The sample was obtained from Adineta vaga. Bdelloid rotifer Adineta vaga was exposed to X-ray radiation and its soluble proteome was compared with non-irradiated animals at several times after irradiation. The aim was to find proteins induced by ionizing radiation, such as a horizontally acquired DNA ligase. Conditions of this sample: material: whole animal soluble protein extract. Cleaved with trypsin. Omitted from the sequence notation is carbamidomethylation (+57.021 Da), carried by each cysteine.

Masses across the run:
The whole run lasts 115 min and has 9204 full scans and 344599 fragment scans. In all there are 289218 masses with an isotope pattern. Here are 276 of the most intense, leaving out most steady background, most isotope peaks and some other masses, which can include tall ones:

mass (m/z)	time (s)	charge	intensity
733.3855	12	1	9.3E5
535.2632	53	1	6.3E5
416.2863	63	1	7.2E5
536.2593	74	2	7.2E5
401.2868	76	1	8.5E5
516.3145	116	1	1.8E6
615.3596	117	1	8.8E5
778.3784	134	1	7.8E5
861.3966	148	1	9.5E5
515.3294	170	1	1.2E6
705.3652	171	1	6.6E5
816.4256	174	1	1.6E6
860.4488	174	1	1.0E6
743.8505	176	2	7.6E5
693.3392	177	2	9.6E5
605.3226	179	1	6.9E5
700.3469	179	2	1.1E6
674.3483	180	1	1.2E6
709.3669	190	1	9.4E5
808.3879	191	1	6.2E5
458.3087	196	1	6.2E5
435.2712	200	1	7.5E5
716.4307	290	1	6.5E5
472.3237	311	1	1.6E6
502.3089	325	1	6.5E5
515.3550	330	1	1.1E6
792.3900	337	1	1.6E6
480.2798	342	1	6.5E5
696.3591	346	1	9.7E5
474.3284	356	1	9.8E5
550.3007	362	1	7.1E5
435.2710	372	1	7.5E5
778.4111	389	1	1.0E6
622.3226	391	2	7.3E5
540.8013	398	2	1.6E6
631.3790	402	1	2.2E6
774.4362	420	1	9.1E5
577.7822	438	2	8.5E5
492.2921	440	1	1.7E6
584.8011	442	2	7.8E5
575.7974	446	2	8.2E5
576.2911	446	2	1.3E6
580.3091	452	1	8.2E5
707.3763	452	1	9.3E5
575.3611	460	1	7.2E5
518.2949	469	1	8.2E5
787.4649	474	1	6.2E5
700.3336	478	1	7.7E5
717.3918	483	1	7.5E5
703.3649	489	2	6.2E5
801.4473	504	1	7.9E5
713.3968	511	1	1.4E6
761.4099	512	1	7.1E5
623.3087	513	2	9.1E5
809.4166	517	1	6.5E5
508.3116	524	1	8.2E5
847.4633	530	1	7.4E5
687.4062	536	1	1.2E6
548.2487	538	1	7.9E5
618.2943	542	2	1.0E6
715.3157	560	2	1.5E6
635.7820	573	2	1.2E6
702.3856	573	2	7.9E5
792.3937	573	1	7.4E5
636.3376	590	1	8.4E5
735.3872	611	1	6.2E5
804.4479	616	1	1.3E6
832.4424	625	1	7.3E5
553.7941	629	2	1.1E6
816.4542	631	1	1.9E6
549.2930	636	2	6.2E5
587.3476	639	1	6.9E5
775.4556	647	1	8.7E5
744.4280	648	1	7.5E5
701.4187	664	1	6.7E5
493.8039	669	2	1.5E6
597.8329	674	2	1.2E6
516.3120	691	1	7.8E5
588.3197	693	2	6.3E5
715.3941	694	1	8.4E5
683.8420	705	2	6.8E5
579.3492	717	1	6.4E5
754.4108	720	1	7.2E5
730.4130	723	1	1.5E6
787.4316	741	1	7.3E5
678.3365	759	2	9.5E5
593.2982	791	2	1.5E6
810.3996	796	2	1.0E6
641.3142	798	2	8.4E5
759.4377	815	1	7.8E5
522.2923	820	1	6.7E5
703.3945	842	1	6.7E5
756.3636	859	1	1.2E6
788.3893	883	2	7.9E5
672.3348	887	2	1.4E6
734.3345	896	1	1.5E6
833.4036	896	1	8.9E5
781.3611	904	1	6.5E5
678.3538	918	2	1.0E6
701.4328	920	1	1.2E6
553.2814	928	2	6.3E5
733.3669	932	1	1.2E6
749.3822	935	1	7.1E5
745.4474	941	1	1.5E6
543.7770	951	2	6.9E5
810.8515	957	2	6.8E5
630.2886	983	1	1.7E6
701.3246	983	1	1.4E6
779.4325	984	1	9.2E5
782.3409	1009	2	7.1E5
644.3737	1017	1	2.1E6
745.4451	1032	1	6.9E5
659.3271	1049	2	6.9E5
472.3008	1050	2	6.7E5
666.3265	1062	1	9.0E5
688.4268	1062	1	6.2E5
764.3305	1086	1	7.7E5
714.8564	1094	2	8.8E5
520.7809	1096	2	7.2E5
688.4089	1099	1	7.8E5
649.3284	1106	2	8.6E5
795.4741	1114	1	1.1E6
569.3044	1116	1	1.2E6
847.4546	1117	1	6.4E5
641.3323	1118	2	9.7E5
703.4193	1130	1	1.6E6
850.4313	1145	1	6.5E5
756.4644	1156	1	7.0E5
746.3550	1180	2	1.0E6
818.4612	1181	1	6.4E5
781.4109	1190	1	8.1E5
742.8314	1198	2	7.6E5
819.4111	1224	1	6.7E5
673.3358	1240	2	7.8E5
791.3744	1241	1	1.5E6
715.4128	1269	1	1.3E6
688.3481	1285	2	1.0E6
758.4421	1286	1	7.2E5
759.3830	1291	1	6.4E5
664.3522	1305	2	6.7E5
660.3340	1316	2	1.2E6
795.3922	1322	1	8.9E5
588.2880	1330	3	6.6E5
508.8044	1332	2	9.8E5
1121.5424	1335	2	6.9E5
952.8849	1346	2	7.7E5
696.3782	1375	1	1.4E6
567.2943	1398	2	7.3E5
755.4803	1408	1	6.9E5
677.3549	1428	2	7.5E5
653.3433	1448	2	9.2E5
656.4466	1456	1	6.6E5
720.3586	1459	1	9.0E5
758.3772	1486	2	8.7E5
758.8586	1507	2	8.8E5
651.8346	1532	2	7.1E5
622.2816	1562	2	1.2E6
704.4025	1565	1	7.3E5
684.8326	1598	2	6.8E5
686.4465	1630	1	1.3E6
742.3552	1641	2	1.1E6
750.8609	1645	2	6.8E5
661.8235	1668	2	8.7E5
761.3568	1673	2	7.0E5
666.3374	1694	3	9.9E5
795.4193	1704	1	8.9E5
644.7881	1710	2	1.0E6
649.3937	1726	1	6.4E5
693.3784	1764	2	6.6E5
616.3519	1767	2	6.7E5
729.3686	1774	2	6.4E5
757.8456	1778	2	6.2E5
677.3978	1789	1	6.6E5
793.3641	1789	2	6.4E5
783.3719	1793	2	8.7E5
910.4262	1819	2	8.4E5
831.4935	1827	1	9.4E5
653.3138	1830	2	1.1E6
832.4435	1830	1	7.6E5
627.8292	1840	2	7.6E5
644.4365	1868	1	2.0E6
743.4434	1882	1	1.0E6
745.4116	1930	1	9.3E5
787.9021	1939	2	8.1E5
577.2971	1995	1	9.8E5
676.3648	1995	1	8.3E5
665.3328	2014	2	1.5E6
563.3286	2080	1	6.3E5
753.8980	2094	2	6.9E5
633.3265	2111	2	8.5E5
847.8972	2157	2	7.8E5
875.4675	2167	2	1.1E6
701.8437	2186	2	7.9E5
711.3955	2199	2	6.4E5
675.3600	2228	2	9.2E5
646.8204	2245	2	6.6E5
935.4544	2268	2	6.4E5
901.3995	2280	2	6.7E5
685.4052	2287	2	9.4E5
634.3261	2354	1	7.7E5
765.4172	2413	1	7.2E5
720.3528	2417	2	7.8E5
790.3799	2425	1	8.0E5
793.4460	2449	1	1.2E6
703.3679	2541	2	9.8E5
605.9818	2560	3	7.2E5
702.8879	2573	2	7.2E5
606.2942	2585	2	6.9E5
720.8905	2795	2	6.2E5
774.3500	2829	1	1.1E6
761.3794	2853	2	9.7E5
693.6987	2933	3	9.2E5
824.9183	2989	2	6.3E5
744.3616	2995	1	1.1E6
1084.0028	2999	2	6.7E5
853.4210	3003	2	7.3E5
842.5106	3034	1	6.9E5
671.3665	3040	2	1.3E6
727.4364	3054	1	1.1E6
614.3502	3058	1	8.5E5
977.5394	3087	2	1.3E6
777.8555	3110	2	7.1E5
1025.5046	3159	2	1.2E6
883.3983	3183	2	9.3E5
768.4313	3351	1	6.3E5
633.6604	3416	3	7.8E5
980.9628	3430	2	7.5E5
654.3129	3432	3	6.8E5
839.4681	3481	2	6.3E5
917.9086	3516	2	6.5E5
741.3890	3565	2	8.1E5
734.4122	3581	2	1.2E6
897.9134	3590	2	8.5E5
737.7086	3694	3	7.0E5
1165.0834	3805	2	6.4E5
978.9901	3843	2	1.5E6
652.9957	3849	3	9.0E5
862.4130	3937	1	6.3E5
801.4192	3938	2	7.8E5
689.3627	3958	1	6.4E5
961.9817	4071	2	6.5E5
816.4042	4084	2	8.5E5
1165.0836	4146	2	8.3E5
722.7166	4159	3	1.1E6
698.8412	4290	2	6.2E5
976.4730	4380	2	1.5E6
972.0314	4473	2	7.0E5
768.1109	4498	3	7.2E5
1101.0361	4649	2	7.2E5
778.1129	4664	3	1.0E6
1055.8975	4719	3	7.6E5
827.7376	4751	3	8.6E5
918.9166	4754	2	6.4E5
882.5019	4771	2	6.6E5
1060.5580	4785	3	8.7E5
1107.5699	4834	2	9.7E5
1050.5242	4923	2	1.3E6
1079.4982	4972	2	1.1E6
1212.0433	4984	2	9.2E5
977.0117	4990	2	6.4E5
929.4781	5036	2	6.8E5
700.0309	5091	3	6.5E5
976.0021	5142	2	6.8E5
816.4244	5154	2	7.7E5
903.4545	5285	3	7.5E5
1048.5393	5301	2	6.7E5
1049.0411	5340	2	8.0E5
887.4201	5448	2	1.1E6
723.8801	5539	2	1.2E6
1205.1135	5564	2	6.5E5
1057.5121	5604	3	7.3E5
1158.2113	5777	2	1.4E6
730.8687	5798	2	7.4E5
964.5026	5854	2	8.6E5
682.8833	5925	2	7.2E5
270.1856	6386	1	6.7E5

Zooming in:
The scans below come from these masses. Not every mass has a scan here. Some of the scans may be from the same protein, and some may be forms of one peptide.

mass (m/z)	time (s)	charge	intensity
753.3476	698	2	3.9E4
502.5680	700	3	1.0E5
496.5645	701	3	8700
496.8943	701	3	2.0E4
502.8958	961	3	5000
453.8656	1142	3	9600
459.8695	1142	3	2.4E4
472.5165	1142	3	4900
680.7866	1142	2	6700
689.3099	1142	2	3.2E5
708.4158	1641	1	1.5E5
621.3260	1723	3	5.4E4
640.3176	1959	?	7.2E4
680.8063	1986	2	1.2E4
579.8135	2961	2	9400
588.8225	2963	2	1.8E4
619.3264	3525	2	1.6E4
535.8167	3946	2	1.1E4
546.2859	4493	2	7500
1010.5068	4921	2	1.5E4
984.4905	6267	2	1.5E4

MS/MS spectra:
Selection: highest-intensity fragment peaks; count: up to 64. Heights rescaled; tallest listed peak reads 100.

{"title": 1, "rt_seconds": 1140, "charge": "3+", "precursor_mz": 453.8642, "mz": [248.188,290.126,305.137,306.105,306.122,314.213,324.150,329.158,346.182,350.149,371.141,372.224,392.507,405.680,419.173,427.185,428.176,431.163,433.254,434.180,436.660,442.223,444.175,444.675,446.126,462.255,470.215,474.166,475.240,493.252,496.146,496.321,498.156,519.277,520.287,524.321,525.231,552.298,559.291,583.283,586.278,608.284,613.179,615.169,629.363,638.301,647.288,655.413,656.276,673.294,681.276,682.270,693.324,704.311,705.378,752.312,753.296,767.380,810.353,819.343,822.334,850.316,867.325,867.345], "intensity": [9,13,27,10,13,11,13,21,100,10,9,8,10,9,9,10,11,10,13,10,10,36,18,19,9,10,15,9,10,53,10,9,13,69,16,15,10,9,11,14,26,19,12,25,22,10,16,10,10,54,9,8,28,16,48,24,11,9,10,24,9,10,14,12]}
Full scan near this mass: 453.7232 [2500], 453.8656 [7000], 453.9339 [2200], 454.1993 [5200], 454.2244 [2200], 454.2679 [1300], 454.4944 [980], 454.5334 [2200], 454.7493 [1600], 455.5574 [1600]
Labelled peaks: 346.182 [y3], 493.252 [y4], 442.223 [a4], 305.137 [b3-H2O], 819.343 [y8], 752.312 [b8-H2O], 329.158 [y3-NH3], 647.288 [y6], 704.311 [y7], 470.215 [b4], 324.150 [y6++], 306.122 [b3-NH3], 867.345 [b9], 753.296 [b8-NH3], 475.240 [y4-H2O], 850.316 [b9-NH3], 656.276 [b6], 434.180 [b9++]
Matches:
  ANHFADGGD(-h2o)FGNR [fair, 65%]
Source protein: Large ribosomal subunit protein uL30 (XAT740_LOCUS11869, A0A814ERF9, Adineta ricciae), if the peptide is right

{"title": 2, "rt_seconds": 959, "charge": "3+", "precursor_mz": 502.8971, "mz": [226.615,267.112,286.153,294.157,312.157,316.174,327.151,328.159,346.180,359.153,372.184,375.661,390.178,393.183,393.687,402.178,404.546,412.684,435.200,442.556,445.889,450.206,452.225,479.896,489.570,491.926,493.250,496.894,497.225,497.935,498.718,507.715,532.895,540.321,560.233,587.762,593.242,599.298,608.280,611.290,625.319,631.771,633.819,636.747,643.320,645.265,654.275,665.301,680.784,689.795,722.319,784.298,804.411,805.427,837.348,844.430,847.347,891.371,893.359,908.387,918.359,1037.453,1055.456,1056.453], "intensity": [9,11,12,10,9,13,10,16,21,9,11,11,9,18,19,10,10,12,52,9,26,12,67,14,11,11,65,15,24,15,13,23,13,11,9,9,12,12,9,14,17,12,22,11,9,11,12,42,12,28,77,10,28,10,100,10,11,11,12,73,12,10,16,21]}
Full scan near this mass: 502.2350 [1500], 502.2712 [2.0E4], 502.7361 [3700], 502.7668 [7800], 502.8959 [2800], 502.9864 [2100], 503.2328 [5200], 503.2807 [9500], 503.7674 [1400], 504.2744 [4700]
Labelled peaks: 837.348 [y8], 722.319 [y7], 908.387 [y9], 452.225 [b4], 493.250 [y4], 435.200 [b4-NH3], 665.301 [y6], 689.795 [y13++], 497.225 [precursor-NH3+++], 507.715 [b10++], 346.180 [y3], 393.183 [b7++], 1055.456 [y10], 496.894 [precursor-H2O+++], 498.718 [b10-H2O++], 450.206 [b9++], 654.275 [y12++], 599.298 [b5], 412.684 [b8-H2O++], 680.784 [y13-H2O++], 891.371 [y9-NH3], 645.265 [y12-H2O++], 1037.453 [y10-H2O], 327.151 [b6-NH3++], 226.615 [b4++], 587.762 [y11-H2O++], 608.280 [y5]
Matches:
  KAN(deam)HFADGGDFGNR [good, 90%]
Source protein: Large ribosomal subunit protein uL30 (XAT740_LOCUS11869, A0A814ERF9, Adineta ricciae)

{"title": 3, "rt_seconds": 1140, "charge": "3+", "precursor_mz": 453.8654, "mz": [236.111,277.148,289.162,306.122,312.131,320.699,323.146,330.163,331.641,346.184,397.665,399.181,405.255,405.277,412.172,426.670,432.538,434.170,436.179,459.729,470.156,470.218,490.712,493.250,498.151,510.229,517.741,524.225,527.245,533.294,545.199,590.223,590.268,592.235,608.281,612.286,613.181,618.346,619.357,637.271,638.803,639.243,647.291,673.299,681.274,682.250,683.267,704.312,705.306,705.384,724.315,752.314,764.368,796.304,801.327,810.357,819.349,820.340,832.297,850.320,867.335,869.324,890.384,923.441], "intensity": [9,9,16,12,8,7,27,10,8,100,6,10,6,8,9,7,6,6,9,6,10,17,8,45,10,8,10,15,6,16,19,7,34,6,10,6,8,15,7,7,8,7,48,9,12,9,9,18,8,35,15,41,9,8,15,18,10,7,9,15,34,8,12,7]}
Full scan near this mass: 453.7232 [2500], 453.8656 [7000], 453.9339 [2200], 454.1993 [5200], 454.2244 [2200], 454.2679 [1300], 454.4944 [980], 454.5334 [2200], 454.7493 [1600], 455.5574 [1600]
Against scan 2, the neutral mass is about 147.10 Da lighter. Recurring here: that scan's y3 and y4. Shifted by that mass, divided by the ion's charge: scan 2's b10++ to 434.170 (b9++ here).
Labelled peaks: 346.184 [y3], 647.291 [y6], 493.250 [y4], 752.314 [b8-H2O], 867.335 [b9], 590.268 [y5], 323.146 [b3], 704.312 [y7], 470.218 [b4], 289.162 [y2], 850.320 [b9-NH3], 524.225 [b5-NH3], 801.327 [y8-H2O], 890.384 [y9], 306.122 [b3-NH3], 819.349 [y8], 510.229 [y10-H2O++], 639.243 [b6-NH3], 434.170 [b9++]
Matches:
  ANHFADGGD(-h2o)FGNR [good, 85%]
Source protein: Large ribosomal subunit protein uL30 (XAT740_LOCUS11869, A0A814ERF9, Adineta ricciae)

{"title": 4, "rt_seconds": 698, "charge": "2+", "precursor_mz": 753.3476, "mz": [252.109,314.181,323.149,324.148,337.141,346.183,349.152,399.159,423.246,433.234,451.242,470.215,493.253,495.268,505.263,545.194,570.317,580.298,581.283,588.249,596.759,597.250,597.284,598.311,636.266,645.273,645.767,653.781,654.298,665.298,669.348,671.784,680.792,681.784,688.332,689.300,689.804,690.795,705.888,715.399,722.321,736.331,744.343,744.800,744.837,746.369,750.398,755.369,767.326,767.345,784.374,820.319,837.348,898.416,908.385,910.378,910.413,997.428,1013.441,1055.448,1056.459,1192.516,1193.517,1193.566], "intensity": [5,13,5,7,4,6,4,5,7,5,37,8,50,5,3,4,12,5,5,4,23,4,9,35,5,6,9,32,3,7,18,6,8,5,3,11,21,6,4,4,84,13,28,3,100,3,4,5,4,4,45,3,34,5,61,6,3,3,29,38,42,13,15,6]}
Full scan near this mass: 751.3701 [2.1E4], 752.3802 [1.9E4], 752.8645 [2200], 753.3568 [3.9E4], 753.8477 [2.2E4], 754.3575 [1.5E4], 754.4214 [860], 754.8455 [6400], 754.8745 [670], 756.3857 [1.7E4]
Relative to scan 2, this peptide measures about 0.99 Da lighter. Recurring here: scan 2's y3, y4, y6, y7, y8, y9 and y10. Shifted by that mass, divided by the ion's charge: that scan's b4 to 451.242, b5 to 598.311, y12++ to 653.781, y13++ to 689.300.
Labelled peaks: 744.837 [precursor-NH3++], 722.321 [y7], 908.385 [y9], 493.253 [y4], 784.374 [b7], 1056.459 [y10 M+1], 1055.448 [y10], 451.242 [b4], 598.311 [b5], 837.348 [y8], 653.781 [y12++], 1013.441 [b10], 744.343 [precursor-H2O++], 596.759 [y11++], 669.348 [b6], 1193.517 [y11 M+1], 1192.516 [y11], 314.181 [b3], 570.317 [a5], 689.300 [y13++], 470.215 [int ANHF], 680.792 [y13-NH3++], 423.246 [a4], 665.298 [y6], 645.273 [y12-NH3++], 346.183 [y3], 580.298 [b5-H2O], 433.234 [b4-H2O], 581.283 [b5-NH3], 252.109 [int NH], 898.416 [b9], 588.249 [y11-NH3++], 767.345 [b7-NH3], 820.319 [y8-NH3]
Matches:
  KANHFADGGDFGNR [firm, 99%]
Source protein: Large ribosomal subunit protein uL30 (XAT740_LOCUS11869, A0A814ERF9, Adineta ricciae)

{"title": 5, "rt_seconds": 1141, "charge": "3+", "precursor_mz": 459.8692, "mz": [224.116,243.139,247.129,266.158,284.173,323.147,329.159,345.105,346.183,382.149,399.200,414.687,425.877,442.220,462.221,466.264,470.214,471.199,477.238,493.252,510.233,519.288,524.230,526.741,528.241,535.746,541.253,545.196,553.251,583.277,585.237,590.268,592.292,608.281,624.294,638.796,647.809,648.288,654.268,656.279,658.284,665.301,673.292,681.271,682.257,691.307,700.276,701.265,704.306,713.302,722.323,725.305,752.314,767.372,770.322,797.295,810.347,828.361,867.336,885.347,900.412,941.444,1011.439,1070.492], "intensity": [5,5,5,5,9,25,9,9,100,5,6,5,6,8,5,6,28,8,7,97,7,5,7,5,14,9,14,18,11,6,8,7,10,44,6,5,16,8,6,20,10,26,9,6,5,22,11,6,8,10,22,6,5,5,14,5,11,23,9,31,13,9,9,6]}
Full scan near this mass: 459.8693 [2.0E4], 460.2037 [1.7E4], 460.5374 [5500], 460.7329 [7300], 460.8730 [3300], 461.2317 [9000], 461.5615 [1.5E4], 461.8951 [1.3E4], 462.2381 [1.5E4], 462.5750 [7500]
Against scan 3, the neutral mass is about 18.01 Da heavier. Shared peaks include scan 3's b3, b4, y3 and y4. Moved by the same mass: scan 3's b9 to 885.347, y5 to 608.281, y6 to 665.301, y7 to 722.323.
Labelled peaks: 346.183 [y3], 493.252 [y4], 608.281 [y5], 885.347 [b9], 470.214 [b4], 665.301 [y6], 323.147 [b3], 722.323 [y7], 656.279 [b6], 541.253 [b5], 770.322 [b8], 713.302 [b7], 329.159 [y3-NH3], 345.105 [int DGGD], 867.336 [b9-H2O], 442.220 [a4], 471.199 [int HFAD], 704.306 [y7-H2O], 590.268 [y5-H2O], 524.230 [b5-NH3], 752.314 [b8-H2O], 247.129 [y4++]
Matches:
  ANHFADGGDFGNR [firm, 99%]
Source protein: Large ribosomal subunit protein uL30 (XAT740_LOCUS11869, A0A814ERF9, Adineta ricciae)

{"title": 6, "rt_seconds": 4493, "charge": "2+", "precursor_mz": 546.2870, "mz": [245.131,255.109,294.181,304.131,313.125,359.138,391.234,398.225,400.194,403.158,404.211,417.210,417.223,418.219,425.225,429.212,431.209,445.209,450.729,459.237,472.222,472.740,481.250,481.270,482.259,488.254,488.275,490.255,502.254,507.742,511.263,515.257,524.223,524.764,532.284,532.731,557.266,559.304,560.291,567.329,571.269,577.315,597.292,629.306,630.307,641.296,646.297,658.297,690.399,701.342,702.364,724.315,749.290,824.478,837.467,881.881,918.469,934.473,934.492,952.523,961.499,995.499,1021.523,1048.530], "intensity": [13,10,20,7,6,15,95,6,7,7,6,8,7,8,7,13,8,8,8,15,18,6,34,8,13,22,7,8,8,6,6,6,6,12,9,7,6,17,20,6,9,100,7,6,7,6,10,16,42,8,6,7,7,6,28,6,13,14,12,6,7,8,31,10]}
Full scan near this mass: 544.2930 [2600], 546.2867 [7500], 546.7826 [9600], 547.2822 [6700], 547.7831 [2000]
Labelled peaks: 577.315 [y4], 391.234 [y3], 690.399 [y5], 837.467 [y6], 294.181 [y2], 560.291 [y4-NH3], 559.304 [y4-H2O], 245.131 [int PF], 255.109 [b3], 431.209 [int WPF], 701.342 [b6], 502.254 [y8-NH3++], 515.257 [b5]
Matches:
  AS(-h2o)NFLWPFK [good, 85%]
Source protein: Large ribosomal subunit protein uL30 (XAT740_LOCUS11869, A0A814ERF9, Adineta ricciae)

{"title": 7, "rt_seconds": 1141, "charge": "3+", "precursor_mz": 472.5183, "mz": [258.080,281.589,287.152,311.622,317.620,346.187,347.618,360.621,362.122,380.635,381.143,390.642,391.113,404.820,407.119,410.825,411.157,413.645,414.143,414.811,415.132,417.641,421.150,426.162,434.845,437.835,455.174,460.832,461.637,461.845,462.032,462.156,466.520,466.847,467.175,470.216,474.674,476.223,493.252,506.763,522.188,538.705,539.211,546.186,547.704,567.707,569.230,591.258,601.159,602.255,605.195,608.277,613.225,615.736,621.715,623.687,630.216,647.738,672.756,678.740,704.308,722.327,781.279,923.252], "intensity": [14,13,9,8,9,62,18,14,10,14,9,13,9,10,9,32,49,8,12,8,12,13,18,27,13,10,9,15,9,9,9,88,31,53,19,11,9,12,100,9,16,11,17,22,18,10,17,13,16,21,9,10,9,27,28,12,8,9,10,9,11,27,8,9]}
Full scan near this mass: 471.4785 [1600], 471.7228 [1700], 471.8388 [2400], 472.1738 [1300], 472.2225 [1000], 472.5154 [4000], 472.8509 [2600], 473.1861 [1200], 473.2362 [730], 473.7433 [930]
Compared with scan 5, the neutral mass is about 37.95 Da heavier. The peaks in common include that scan's b4, y3, y4, y5 and y7.
Labelled peaks: 493.252 [y4], 462.156 [b9++], 346.187 [y3], 466.847 [precursor-NH3+++], 410.825 [y11+++], 466.520 [precursor-H2O+++], 615.736 [y11++], 722.327 [y7], 347.618 [b6++], 591.258 [y5-NH3], 476.223 [y4-NH3], 470.216 [b4], 704.308 [y7-H2O], 608.277 [y5], 672.756 [y12++]
Matches:
  ANHFADGGDFGNR with a calcium ion in place of two protons (+37.947 Da) (unlocalised) [good, 90%]
Source protein: Large ribosomal subunit protein uL30 (XAT740_LOCUS11869, A0A814ERF9, Adineta ricciae)

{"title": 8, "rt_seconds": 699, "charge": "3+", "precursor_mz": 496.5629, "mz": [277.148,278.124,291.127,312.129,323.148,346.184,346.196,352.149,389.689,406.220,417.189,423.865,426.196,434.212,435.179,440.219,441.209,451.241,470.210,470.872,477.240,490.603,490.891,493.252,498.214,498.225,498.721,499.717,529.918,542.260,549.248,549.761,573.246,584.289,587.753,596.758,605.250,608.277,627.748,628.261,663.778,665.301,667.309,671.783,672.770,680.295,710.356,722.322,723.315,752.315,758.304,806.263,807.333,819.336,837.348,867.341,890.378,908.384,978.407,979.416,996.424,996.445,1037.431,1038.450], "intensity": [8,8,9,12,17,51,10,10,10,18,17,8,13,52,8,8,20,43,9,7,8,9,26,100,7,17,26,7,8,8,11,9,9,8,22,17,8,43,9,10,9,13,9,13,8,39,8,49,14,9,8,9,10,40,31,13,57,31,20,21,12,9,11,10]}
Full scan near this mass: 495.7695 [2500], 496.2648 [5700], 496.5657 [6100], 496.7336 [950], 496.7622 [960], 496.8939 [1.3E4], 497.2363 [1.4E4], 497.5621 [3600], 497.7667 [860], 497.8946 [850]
Labelled peaks: no assignments
Matches: no confident match

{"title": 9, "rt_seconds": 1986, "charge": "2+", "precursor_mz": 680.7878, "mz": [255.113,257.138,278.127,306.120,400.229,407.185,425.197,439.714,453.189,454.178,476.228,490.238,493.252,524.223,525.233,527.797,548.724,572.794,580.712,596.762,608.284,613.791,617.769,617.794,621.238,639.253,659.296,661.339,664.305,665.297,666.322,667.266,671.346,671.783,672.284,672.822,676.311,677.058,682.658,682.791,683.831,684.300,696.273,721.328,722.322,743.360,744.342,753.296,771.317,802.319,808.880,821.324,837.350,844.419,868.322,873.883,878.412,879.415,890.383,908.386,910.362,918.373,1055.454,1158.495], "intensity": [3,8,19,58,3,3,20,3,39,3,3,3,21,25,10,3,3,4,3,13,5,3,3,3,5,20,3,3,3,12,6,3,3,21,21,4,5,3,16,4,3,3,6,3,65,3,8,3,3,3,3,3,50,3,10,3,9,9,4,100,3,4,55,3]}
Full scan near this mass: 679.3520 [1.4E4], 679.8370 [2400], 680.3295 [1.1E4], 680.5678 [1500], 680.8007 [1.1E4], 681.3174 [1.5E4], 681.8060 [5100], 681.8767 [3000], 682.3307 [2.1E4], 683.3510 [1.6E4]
Relative to scan 5, this peptide measures about 17.02 Da lighter. Shared peaks include scan 5's y4, y5, y6 and y7. Moved by the same mass: that scan's b3 to 306.120, b4 to 453.189, b5 to 524.223, b6 to 639.253, b7 to 696.273.
Labelled peaks: 908.386 [y9], 722.322 [y7], 306.120 [b3], 1055.454 [y10], 837.350 [y8], 453.189 [b4], 524.223 [b5], 672.284 [precursor-H2O++ M+1], 493.252 [y4], 671.783 [precursor-H2O++], 425.197 [a4], 639.253 [b6], 278.127 [a3], 596.762 [y11++], 665.297 [y6], 868.322 [b9], 696.273 [b7], 608.284 [y5], 621.238 [b6-H2O], 890.383 [y9-H2O], 476.228 [y4-NH3], 753.296 [b8]
Matches:
  AN(-nh3)HFADGGDFGNR [fair, 75%]
Source protein: Large ribosomal subunit protein uL30 (XAT740_LOCUS11869, A0A814ERF9, Adineta ricciae), if the peptide is right

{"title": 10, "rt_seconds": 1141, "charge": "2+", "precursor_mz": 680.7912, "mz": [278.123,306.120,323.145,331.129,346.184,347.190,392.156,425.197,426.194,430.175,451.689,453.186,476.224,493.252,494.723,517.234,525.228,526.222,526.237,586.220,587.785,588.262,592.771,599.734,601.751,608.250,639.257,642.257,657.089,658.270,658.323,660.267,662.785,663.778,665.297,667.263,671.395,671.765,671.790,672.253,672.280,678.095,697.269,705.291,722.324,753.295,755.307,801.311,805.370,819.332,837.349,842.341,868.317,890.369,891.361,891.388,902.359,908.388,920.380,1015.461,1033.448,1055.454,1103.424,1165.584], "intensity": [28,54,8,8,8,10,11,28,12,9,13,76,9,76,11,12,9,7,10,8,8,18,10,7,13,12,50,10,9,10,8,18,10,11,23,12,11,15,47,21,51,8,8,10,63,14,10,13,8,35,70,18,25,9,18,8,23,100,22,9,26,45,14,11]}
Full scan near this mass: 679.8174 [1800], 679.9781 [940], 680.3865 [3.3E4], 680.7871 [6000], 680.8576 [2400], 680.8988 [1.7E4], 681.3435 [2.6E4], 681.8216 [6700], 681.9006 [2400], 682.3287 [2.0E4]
Relative to scan 5, this peptide measures about 17.02 Da lighter. The peaks in common include that scan's y3, y4, y6 and y7. Moved by the same mass: scan 5's b4 to 453.186, b6 to 639.257, b8 to 753.295, b9 to 868.317.
Labelled peaks: 908.388 [y9], 493.252 [y4], 453.186 [b4], 837.349 [y8], 722.324 [y7], 306.120 [b3], 672.280 [precursor-NH3++], 639.257 [b6], 671.790 [precursor-H2O++], 1055.454 [y10], 819.332 [y8-H2O], 278.123 [a3], 425.197 [a4], 868.317 [b9], 665.297 [y6], 891.361 [y9-NH3], 753.295 [b8], 705.291 [y7-NH3], 476.224 [y4-NH3], 890.369 [y9-H2O], 346.184 [y3]
Matches:
  AN(-nh3)HFADGGDFGNR [fair, 70%]
Source protein: Large ribosomal subunit protein uL30 (XAT740_LOCUS11869, A0A814ERF9, Adineta ricciae), if the peptide is right

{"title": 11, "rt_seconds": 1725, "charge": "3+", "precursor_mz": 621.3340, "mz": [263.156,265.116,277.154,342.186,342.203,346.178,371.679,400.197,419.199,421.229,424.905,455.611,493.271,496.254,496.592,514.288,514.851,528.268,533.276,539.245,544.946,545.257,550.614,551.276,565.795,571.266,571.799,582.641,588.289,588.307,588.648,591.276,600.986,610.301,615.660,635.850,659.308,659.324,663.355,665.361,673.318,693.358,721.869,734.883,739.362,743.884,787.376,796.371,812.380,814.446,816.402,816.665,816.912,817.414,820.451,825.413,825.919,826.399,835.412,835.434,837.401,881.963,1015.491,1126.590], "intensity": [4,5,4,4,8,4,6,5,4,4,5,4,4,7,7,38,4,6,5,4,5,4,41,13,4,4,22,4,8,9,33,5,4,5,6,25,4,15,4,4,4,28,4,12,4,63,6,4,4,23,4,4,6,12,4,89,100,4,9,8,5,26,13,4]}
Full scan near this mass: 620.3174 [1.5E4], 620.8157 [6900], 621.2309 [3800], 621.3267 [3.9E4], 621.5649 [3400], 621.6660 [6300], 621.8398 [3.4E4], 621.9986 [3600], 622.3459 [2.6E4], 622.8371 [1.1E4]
Labelled peaks: 825.919 [y15++ M+1], 825.413 [y15++], 743.884 [y14++], 550.614 [y15+++], 514.288 [y10++], 693.358 [y13++], 881.963 [y16++], 635.850 [y12++], 814.446 [y8], 571.799 [y11++], 734.883 [y14-H2O++], 817.414 [b7-H2O], 835.412 [b7], 588.307 [y16+++], 835.434 [b16-H2O++], 615.660 [precursor-NH3+++], 816.912 [y15-NH3++], 533.276 [y5], 265.116 [int YT], 277.154 [int LY], 816.402 [y15-H2O++], 665.361 [b12++]
Matches:
  VLYTDKDGRPAIAETGR [firm, 99%]
Source protein: Uncharacterized protein (XAT740_LOCUS21528, A0A814TMN0, Adineta ricciae)

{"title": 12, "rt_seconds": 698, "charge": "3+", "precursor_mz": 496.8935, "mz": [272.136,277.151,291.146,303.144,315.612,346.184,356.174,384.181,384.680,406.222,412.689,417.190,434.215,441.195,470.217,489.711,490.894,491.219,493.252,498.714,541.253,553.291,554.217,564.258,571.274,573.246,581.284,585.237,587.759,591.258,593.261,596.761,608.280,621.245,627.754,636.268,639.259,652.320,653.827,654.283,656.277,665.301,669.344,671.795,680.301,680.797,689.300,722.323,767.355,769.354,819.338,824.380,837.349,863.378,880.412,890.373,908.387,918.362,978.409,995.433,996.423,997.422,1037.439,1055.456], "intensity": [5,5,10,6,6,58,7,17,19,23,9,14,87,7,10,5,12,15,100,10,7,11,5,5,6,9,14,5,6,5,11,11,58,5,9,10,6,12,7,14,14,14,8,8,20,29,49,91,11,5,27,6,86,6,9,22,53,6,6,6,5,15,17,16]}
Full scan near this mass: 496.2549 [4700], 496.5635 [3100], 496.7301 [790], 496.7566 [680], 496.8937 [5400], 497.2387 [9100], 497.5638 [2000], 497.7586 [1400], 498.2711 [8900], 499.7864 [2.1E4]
Labelled peaks: 493.252 [y4], 722.323 [y7], 434.215 [b4], 837.349 [y8], 608.280 [y5], 346.184 [y3], 908.387 [y9], 819.338 [y8-H2O], 406.222 [a4], 890.373 [y9-H2O], 384.181 [b7++], 1037.439 [y10-H2O], 1055.456 [y10], 491.219 [precursor-NH3+++], 665.301 [y6], 581.284 [b5], 417.190 [b4-NH3], 490.894 [precursor-H2O+++], 652.320 [b6], 553.291 [a5], 767.355 [b7], 596.761 [y11++], 291.146 [b5++], 636.268 [y12-H2O++], 498.714 [b10++], 412.689 [b8++], 441.195 [b9++], 356.174 [int HFA], 587.759 [y11-H2O++], 978.409 [b10-H2O], 863.378 [b9-H2O], 272.136 [y2-NH3], 564.258 [b5-NH3], 489.711 [b10-H2O++], 591.258 [y5-NH3], 996.423 [b10]
Matches:
  KAN(-nh3)HFADGGDFGNR [speculative, 30%]
Source protein: Large ribosomal subunit protein uL30 (XAT740_LOCUS11869, A0A814ERF9, Adineta ricciae), if the peptide is right

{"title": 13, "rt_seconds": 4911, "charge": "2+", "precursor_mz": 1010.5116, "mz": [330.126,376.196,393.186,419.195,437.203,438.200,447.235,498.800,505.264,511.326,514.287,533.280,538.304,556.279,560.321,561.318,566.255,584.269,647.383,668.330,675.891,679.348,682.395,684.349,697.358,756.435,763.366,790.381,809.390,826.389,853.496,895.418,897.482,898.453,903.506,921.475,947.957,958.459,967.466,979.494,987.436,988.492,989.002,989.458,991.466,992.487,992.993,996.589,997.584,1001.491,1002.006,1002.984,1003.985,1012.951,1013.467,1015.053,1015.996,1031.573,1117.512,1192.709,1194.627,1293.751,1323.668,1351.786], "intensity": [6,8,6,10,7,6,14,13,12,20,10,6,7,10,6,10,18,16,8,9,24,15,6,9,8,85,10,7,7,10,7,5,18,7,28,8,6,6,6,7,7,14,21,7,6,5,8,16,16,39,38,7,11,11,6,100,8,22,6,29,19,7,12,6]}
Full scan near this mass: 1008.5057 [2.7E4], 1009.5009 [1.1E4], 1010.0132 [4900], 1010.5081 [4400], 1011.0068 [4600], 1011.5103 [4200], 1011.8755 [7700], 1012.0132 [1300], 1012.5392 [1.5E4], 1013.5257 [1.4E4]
Labelled peaks: 756.435 [y7], 1001.491 [precursor-H2O++], 1002.006 [precursor-NH3++], 903.506 [y8], 1031.573 [y9], 1194.627 [y10], 566.255 [b5-H2O], 584.269 [b5], 679.348 [b6-H2O], 447.235 [y4], 1323.668 [y11], 556.279 [a5], 826.389 [b7], 419.195 [b4-H2O], 697.358 [b6], 376.196 [y3], 437.203 [b4], 989.458 [b8], 560.321 [y5], 1117.512 [b9]
Matches:
  ATTYFIEYQFPVIANSR [firm, 99%]
Source protein: C2 domain-containing protein (XAT740_LOCUS31235, A0A815H1T3, Adineta ricciae)

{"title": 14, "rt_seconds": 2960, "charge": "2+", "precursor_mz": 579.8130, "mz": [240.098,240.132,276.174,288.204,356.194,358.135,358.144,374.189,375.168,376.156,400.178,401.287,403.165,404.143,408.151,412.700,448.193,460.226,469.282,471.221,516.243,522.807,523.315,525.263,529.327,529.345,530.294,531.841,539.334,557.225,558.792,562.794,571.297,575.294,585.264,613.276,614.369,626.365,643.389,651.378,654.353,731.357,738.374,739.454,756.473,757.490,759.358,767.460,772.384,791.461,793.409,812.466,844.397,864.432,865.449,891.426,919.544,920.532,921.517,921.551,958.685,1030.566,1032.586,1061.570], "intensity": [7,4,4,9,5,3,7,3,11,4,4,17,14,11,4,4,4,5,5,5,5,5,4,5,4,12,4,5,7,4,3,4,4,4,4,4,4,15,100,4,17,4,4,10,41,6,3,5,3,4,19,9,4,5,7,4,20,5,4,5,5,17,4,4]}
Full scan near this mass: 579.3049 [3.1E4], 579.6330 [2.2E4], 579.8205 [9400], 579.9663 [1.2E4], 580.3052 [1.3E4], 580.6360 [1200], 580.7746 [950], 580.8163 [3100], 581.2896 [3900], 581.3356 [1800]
Labelled peaks: 643.389 [y5], 756.473 [y6], 919.544 [y7], 1030.566 [y8-NH3], 401.287 [y3], 626.365 [y5-NH3], 403.165 [b3], 529.345 [y4], 375.168 [a3], 739.454 [y6-NH3], 288.204 [y2], 240.098 [b2], 356.194 [int INQ], 516.243 [b4], 571.297 [precursor-NH3++]
Matches:
  (pyro)-EQYINQLLR [fair, 75%]
Source protein: Large ribosomal subunit protein uL30 (XAT740_LOCUS11869, A0A814ERF9, Adineta ricciae), if the peptide is right

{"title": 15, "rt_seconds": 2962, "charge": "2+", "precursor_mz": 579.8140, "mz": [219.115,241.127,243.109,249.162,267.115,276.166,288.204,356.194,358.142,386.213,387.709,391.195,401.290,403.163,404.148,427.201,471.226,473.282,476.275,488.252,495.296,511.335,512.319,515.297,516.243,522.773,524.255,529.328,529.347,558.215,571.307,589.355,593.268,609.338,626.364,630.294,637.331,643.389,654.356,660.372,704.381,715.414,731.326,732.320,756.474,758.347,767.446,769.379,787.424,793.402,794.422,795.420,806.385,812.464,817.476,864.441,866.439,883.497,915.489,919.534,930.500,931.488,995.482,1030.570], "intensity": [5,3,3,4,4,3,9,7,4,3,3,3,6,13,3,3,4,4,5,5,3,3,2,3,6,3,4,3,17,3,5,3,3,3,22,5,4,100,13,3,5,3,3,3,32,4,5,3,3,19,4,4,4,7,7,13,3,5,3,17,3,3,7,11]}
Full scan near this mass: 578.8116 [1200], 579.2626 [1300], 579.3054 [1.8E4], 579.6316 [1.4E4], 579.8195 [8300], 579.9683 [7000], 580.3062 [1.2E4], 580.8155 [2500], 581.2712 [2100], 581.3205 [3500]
Labelled peaks: 643.389 [y5], 756.474 [y6], 626.364 [y5-NH3], 919.534 [y7], 529.347 [y4], 403.163 [b3], 1030.570 [y8-NH3], 288.204 [y2], 356.194 [int INQ], 401.290 [y3], 516.243 [b4], 630.294 [b5], 488.252 [a4], 571.307 [precursor-NH3++], 758.347 [b6], 511.335 [y4-H2O], 243.109 [int NQ], 512.319 [y4-NH3]
Matches:
  (pyro)-EQYINQLLR [fair, 75%]
Source protein: Large ribosomal subunit protein uL30 (XAT740_LOCUS11869, A0A814ERF9, Adineta ricciae), if the peptide is right

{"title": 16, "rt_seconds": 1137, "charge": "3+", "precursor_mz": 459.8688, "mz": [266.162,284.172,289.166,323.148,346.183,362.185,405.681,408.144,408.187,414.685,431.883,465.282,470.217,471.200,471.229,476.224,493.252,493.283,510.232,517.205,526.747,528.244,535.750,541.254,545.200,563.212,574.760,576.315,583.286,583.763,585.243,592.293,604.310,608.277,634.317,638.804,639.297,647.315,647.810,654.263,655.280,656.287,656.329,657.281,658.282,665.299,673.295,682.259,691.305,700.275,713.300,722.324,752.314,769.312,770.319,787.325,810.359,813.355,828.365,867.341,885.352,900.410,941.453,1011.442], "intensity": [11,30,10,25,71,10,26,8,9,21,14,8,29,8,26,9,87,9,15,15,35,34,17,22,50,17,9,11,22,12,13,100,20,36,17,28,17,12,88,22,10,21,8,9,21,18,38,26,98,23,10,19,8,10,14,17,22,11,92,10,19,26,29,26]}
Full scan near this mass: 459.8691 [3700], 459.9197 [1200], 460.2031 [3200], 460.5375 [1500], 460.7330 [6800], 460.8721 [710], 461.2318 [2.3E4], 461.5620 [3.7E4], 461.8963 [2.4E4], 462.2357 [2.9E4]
The same precursor as scan 5 and at about the same time. The peaks in common include that scan's b7, b8, b9, y3, y4, y5, y6 and y7.
Labelled peaks: 493.252 [y4], 346.183 [y3], 608.277 [y5], 470.217 [b4], 323.148 [b3], 541.254 [b5], 656.287 [b6], 722.324 [y7], 885.352 [b9], 665.299 [y6], 770.319 [b8], 289.166 [y2], 713.300 [b7], 867.341 [b9-H2O], 476.224 [y4-NH3], 752.314 [b8-H2O], 471.200 [int HFAD]
Matches:
  ANHFADGGDFGNR [firm, 99%]
Source protein: Large ribosomal subunit protein uL30 (XAT740_LOCUS11869, A0A814ERF9, Adineta ricciae)

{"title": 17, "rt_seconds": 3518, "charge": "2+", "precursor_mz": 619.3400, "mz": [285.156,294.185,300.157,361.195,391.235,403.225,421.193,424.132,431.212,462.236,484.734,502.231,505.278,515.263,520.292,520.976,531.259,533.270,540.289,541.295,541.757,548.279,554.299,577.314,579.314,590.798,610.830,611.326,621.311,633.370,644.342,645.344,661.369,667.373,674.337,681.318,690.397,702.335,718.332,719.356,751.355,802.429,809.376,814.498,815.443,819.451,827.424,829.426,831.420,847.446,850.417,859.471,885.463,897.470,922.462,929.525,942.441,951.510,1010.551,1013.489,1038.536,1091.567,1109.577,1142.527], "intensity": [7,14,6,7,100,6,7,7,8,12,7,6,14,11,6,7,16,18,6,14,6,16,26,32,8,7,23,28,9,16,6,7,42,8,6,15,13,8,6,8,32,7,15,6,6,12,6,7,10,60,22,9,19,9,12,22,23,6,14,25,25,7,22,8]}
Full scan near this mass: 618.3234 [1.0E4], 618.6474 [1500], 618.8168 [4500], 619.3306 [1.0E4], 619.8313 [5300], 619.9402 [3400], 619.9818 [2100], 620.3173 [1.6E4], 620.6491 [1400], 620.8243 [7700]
Relative to scan 6, the neutral mass is about 146.11 Da heavier. Recurring here: that scan's y2, y3, y4 and y5. Shifted by that mass: scan 6's b5 to 661.369 (b6 here), b6 to 847.446 (b7 here).
Labelled peaks: 391.235 [y3], 847.446 [b7], 661.369 [b6], 577.314 [y4], 611.326 [precursor-NH3++ M+1], 1038.536 [y8], 610.830 [precursor-NH3++], 1109.577 [y9], 633.370 [a6], 531.259 [b5-NH3], 548.279 [b5], 294.185 [y2], 690.397 [y5], 819.451 [a7], 462.236 [int SNFL], 1091.567 [b9], 829.426 [b7-H2O], 520.292 [a5], 644.342 [b6-NH3], 951.510 [y7]
Matches:
  KASNFLWPFK [firm, 99%]
Source protein: Large ribosomal subunit protein uL30 (XAT740_LOCUS11869, A0A814ERF9, Adineta ricciae)

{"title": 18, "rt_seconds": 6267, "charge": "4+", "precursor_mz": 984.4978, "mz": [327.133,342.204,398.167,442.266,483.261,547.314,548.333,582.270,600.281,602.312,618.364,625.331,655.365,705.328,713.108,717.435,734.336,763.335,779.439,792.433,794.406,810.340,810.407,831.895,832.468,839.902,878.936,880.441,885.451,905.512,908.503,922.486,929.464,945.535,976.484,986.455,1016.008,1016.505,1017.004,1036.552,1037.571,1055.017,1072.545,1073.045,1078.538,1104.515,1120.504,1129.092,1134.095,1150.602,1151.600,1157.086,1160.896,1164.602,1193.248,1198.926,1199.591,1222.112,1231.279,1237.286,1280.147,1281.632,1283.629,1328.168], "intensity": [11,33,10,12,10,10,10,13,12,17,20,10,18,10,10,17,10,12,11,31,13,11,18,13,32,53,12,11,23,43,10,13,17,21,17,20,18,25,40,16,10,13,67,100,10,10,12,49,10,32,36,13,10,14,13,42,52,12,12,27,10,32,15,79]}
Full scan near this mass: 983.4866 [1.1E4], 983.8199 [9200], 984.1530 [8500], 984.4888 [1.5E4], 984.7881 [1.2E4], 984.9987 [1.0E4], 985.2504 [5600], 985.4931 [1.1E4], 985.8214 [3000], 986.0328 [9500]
Labelled peaks: no assignments
Matches: unidentified

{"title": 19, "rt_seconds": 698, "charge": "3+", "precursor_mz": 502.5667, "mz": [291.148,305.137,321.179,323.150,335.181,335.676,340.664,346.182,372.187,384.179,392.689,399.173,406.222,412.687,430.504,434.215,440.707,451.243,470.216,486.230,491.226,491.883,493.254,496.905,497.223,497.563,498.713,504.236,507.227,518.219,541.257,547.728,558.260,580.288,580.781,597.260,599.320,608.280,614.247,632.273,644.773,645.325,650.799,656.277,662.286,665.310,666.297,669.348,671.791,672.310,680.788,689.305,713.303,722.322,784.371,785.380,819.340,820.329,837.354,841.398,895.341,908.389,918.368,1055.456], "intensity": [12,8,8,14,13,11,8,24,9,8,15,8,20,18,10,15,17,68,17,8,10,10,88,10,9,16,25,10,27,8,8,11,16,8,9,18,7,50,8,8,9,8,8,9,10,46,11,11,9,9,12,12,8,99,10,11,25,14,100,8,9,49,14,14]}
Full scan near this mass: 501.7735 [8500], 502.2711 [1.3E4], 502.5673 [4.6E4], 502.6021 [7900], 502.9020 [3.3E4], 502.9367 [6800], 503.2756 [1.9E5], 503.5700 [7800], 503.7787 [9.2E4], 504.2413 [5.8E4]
Same neutral mass as scan 4, at another charge and at about the same time. The peaks in common include that scan's y3, y4, y6, y7, y8, y9, y10 and y13++.
Labelled peaks: 837.354 [y8], 722.322 [y7], 493.254 [y4], 451.243 [b4], 608.280 [y5], 908.389 [y9], 665.310 [y6], 507.227 [b10++], 819.340 [y8-H2O], 498.713 [b10-NH3++], 346.182 [y3], 412.687 [b8-NH3++], 470.216 [int ANHF], 440.707 [b9-H2O++], 392.689 [b7++], 434.215 [b4-NH3], 1055.456 [y10], 323.150 [int ANH], 820.329 [y8-NH3], 335.181 [b6++], 680.788 [y13-NH3++], 689.305 [y13++], 291.148 [b5-NH3++], 669.348 [b6], 666.297 [b13++], 784.371 [b7], 644.773 [y12-H2O++], 841.398 [b8], 384.179 [b7-NH3++]
Matches:
  KANHFADGGDFGNR [firm, 99%]
Source protein: Large ribosomal subunit protein uL30 (XAT740_LOCUS11869, A0A814ERF9, Adineta ricciae)

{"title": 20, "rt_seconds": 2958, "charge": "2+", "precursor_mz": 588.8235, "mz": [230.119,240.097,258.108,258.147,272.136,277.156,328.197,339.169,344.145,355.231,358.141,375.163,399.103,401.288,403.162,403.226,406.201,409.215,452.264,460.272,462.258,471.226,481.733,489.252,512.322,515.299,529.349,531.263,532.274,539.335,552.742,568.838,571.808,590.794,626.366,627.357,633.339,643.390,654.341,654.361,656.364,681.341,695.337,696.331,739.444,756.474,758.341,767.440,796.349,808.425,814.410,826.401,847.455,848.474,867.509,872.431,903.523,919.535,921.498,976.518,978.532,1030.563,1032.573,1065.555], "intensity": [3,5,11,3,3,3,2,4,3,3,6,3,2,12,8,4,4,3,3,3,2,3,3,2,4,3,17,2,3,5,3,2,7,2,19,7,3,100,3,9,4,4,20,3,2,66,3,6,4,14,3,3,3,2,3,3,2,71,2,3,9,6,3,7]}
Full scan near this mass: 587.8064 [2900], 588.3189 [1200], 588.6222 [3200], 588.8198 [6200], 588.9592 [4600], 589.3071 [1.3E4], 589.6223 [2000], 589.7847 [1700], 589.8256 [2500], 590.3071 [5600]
Labelled peaks: 643.390 [y5], 919.535 [y7], 756.474 [y6], 626.366 [y5-NH3], 529.349 [y4], 401.288 [y3], 258.108 [b2], 403.162 [b3-H2O], 1030.563 [y8-NH3], 240.097 [b2-H2O], 512.322 [y4-NH3], 460.272 [y7++], 758.341 [b6-H2O], 277.156 [int YI], 739.444 [y6-NH3]
Matches:
  EQYINQLLR [firm, 99%]
Source protein: Large ribosomal subunit protein uL30 (XAT740_LOCUS11869, A0A814ERF9, Adineta ricciae)

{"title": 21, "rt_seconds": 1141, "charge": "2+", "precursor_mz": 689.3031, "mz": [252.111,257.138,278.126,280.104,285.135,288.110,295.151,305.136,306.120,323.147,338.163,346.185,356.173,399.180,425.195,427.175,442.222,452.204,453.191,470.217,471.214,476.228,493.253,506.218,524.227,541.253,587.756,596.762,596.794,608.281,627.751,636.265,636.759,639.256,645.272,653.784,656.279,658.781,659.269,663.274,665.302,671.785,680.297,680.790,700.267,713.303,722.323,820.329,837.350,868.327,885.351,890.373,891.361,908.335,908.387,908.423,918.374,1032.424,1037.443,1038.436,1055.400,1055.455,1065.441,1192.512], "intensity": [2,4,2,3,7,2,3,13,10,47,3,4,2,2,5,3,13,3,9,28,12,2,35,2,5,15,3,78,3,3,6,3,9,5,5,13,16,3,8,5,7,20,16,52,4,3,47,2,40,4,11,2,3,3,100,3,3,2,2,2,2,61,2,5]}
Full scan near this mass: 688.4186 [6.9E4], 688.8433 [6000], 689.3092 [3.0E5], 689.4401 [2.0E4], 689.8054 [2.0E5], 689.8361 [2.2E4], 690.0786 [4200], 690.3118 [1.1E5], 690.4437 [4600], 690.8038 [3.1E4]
The same neutral mass as scan 5, in a different charge state and at about the same time. Shared peaks include that scan's b6, b7, b9, y3, y4, y5, y6 and y7.
Labelled peaks: 908.387 [y9], 596.762 [y11++], 1055.455 [y10], 680.790 [precursor-NH3++], 722.323 [y7], 323.147 [b3], 837.350 [y8], 493.253 [y4], 470.217 [b4], 680.297 [precursor-H2O++], 656.279 [b6], 541.253 [b5], 305.136 [b3-H2O], 653.784 [y12++], 442.222 [a4], 885.351 [b9], 306.120 [b3-NH3], 453.191 [b4-NH3], 665.302 [y6], 285.135 [int HF], 639.256 [b6-NH3], 1192.512 [y11], 645.272 [y12-NH3++], 524.227 [b5-NH3], 868.327 [b9-NH3], 257.138 [int HF-CO], 346.185 [y3], 891.361 [y9-NH3], 587.756 [y11-H2O++], 608.281 [y5], 713.303 [b7], 452.204 [b4-H2O], 295.151 [a3], 1038.436 [y10-NH3], 890.373 [y9-H2O], 399.180 [int NHF], 476.228 [y4-NH3], 1032.424 [b10], 252.111 [int NH], 1037.443 [y10-H2O], 356.173 [int HFA], 820.329 [y8-NH3]
Matches:
  ANHFADGGDFGNR [firm, 99%]
Source protein: Large ribosomal subunit protein uL30 (XAT740_LOCUS11869, A0A814ERF9, Adineta ricciae)

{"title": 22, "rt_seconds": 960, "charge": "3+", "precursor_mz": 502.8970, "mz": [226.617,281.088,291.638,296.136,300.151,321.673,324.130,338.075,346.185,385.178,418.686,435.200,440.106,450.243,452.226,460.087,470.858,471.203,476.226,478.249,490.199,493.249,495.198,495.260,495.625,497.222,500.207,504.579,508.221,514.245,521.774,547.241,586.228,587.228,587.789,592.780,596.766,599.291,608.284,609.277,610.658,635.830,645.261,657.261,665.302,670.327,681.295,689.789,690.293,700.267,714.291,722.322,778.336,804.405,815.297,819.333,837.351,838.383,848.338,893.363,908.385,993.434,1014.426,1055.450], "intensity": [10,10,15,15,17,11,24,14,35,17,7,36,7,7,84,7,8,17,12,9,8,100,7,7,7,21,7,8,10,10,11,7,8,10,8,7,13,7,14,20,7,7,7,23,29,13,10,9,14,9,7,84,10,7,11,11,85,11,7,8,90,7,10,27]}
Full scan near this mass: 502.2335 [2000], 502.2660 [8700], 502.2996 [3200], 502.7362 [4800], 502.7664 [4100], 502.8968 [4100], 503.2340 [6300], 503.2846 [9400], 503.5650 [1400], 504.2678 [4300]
The same precursor as scan 2 and at about the same time. Shared peaks include that scan's y4, y5, y6, y7, y8, y9, y10 and y13++.
Labelled peaks: 493.249 [y4], 908.385 [y9], 837.351 [y8], 452.226 [b4], 722.322 [y7], 435.200 [b4-NH3], 346.185 [y3], 665.302 [y6], 1055.450 [y10], 324.130 [int AN(deam)H], 497.222 [precursor-NH3+++], 300.151 [b5++], 291.638 [b5-NH3++], 690.293 [y13++ M+1], 608.284 [y5], 670.327 [b6], 596.766 [y11++], 476.226 [y4-NH3], 819.333 [y8-H2O], 226.617 [b4++], 1014.426 [b10], 689.789 [y13++], 645.261 [y12-H2O++], 599.291 [b5]
Matches:
  KAN(deam)HFADGGDFGNR [fair, 65%]
Source protein: Large ribosomal subunit protein uL30 (XAT740_LOCUS11869, A0A814ERF9, Adineta ricciae), if the peptide is right

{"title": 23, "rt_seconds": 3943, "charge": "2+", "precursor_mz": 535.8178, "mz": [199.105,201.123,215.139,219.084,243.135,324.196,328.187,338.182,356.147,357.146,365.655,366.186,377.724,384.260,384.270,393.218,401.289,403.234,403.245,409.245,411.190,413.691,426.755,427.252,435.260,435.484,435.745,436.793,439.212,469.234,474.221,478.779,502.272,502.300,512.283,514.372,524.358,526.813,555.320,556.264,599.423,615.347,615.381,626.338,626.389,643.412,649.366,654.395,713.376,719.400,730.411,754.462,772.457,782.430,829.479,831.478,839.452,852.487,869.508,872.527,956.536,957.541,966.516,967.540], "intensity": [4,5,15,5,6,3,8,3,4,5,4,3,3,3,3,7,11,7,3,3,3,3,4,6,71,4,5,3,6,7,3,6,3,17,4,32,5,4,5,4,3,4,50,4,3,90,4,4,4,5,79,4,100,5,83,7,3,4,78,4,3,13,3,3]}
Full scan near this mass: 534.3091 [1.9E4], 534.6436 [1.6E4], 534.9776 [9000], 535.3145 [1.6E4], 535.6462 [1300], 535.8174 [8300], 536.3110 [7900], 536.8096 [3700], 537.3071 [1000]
Labelled peaks: no assignments
Matches: none found

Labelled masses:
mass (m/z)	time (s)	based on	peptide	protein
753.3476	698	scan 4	KANHFADGGDFGNR	Large ribosomal subunit protein uL30 (A0A814ERF9)
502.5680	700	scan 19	KANHFADGGDFGNR	Large ribosomal subunit protein uL30 (A0A814ERF9)
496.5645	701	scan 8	not assigned	-
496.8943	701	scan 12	KAN(-nh3)HFADGGDFGNR (only a guess)	Large ribosomal subunit protein uL30 (A0A814ERF9), if the peptide is right
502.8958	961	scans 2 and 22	KAN(deam)HFADGGDFGNR	Large ribosomal subunit protein uL30 (A0A814ERF9)
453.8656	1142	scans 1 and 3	ANHFADGGD(-h2o)FGNR	Large ribosomal subunit protein uL30 (A0A814ERF9)
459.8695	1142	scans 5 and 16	ANHFADGGDFGNR	Large ribosomal subunit protein uL30 (A0A814ERF9)
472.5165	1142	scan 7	ANHFADGGDFGNR with a calcium ion in place of two protons (+37.947 Da) (unlocalised)	Large ribosomal subunit protein uL30 (A0A814ERF9)
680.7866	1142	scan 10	AN(-nh3)HFADGGDFGNR (uncertain)	Large ribosomal subunit protein uL30 (A0A814ERF9), if the peptide is right
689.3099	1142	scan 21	ANHFADGGDFGNR	Large ribosomal subunit protein uL30 (A0A814ERF9)
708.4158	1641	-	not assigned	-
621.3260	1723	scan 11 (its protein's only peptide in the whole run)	VLYTDKDGRPAIAETGR	Uncharacterized protein (A0A814TMN0) (rests on one peptide)
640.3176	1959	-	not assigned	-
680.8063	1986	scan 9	AN(-nh3)HFADGGDFGNR (uncertain)	Large ribosomal subunit protein uL30 (A0A814ERF9), if the peptide is right
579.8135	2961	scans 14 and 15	(pyro)-EQYINQLLR (uncertain)	Large ribosomal subunit protein uL30 (A0A814ERF9), if the peptide is right
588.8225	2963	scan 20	EQYINQLLR	Large ribosomal subunit protein uL30 (A0A814ERF9)
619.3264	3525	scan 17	KASNFLWPFK	Large ribosomal subunit protein uL30 (A0A814ERF9)
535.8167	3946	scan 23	not assigned	-
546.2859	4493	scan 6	AS(-h2o)NFLWPFK	Large ribosomal subunit protein uL30 (A0A814ERF9)
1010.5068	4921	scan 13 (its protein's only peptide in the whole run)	ATTYFIEYQFPVIANSR	C2 domain-containing protein (A0A815H1T3) (rests on one peptide)
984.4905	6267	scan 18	not assigned	-

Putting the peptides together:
- Scans 2, 3, 4, 5, 6, 7, 16, 17, 19, 20 and 21: 5 peptides of Large ribosomal subunit protein uL30 (XAT740_LOCUS11869, A0A814ERF9, Adineta ricciae). These scans cover residues 228-237 and 248-270 of its 273 residues. Scans 1, 9, 10, 12, 14, 15 and 22 may belong here too.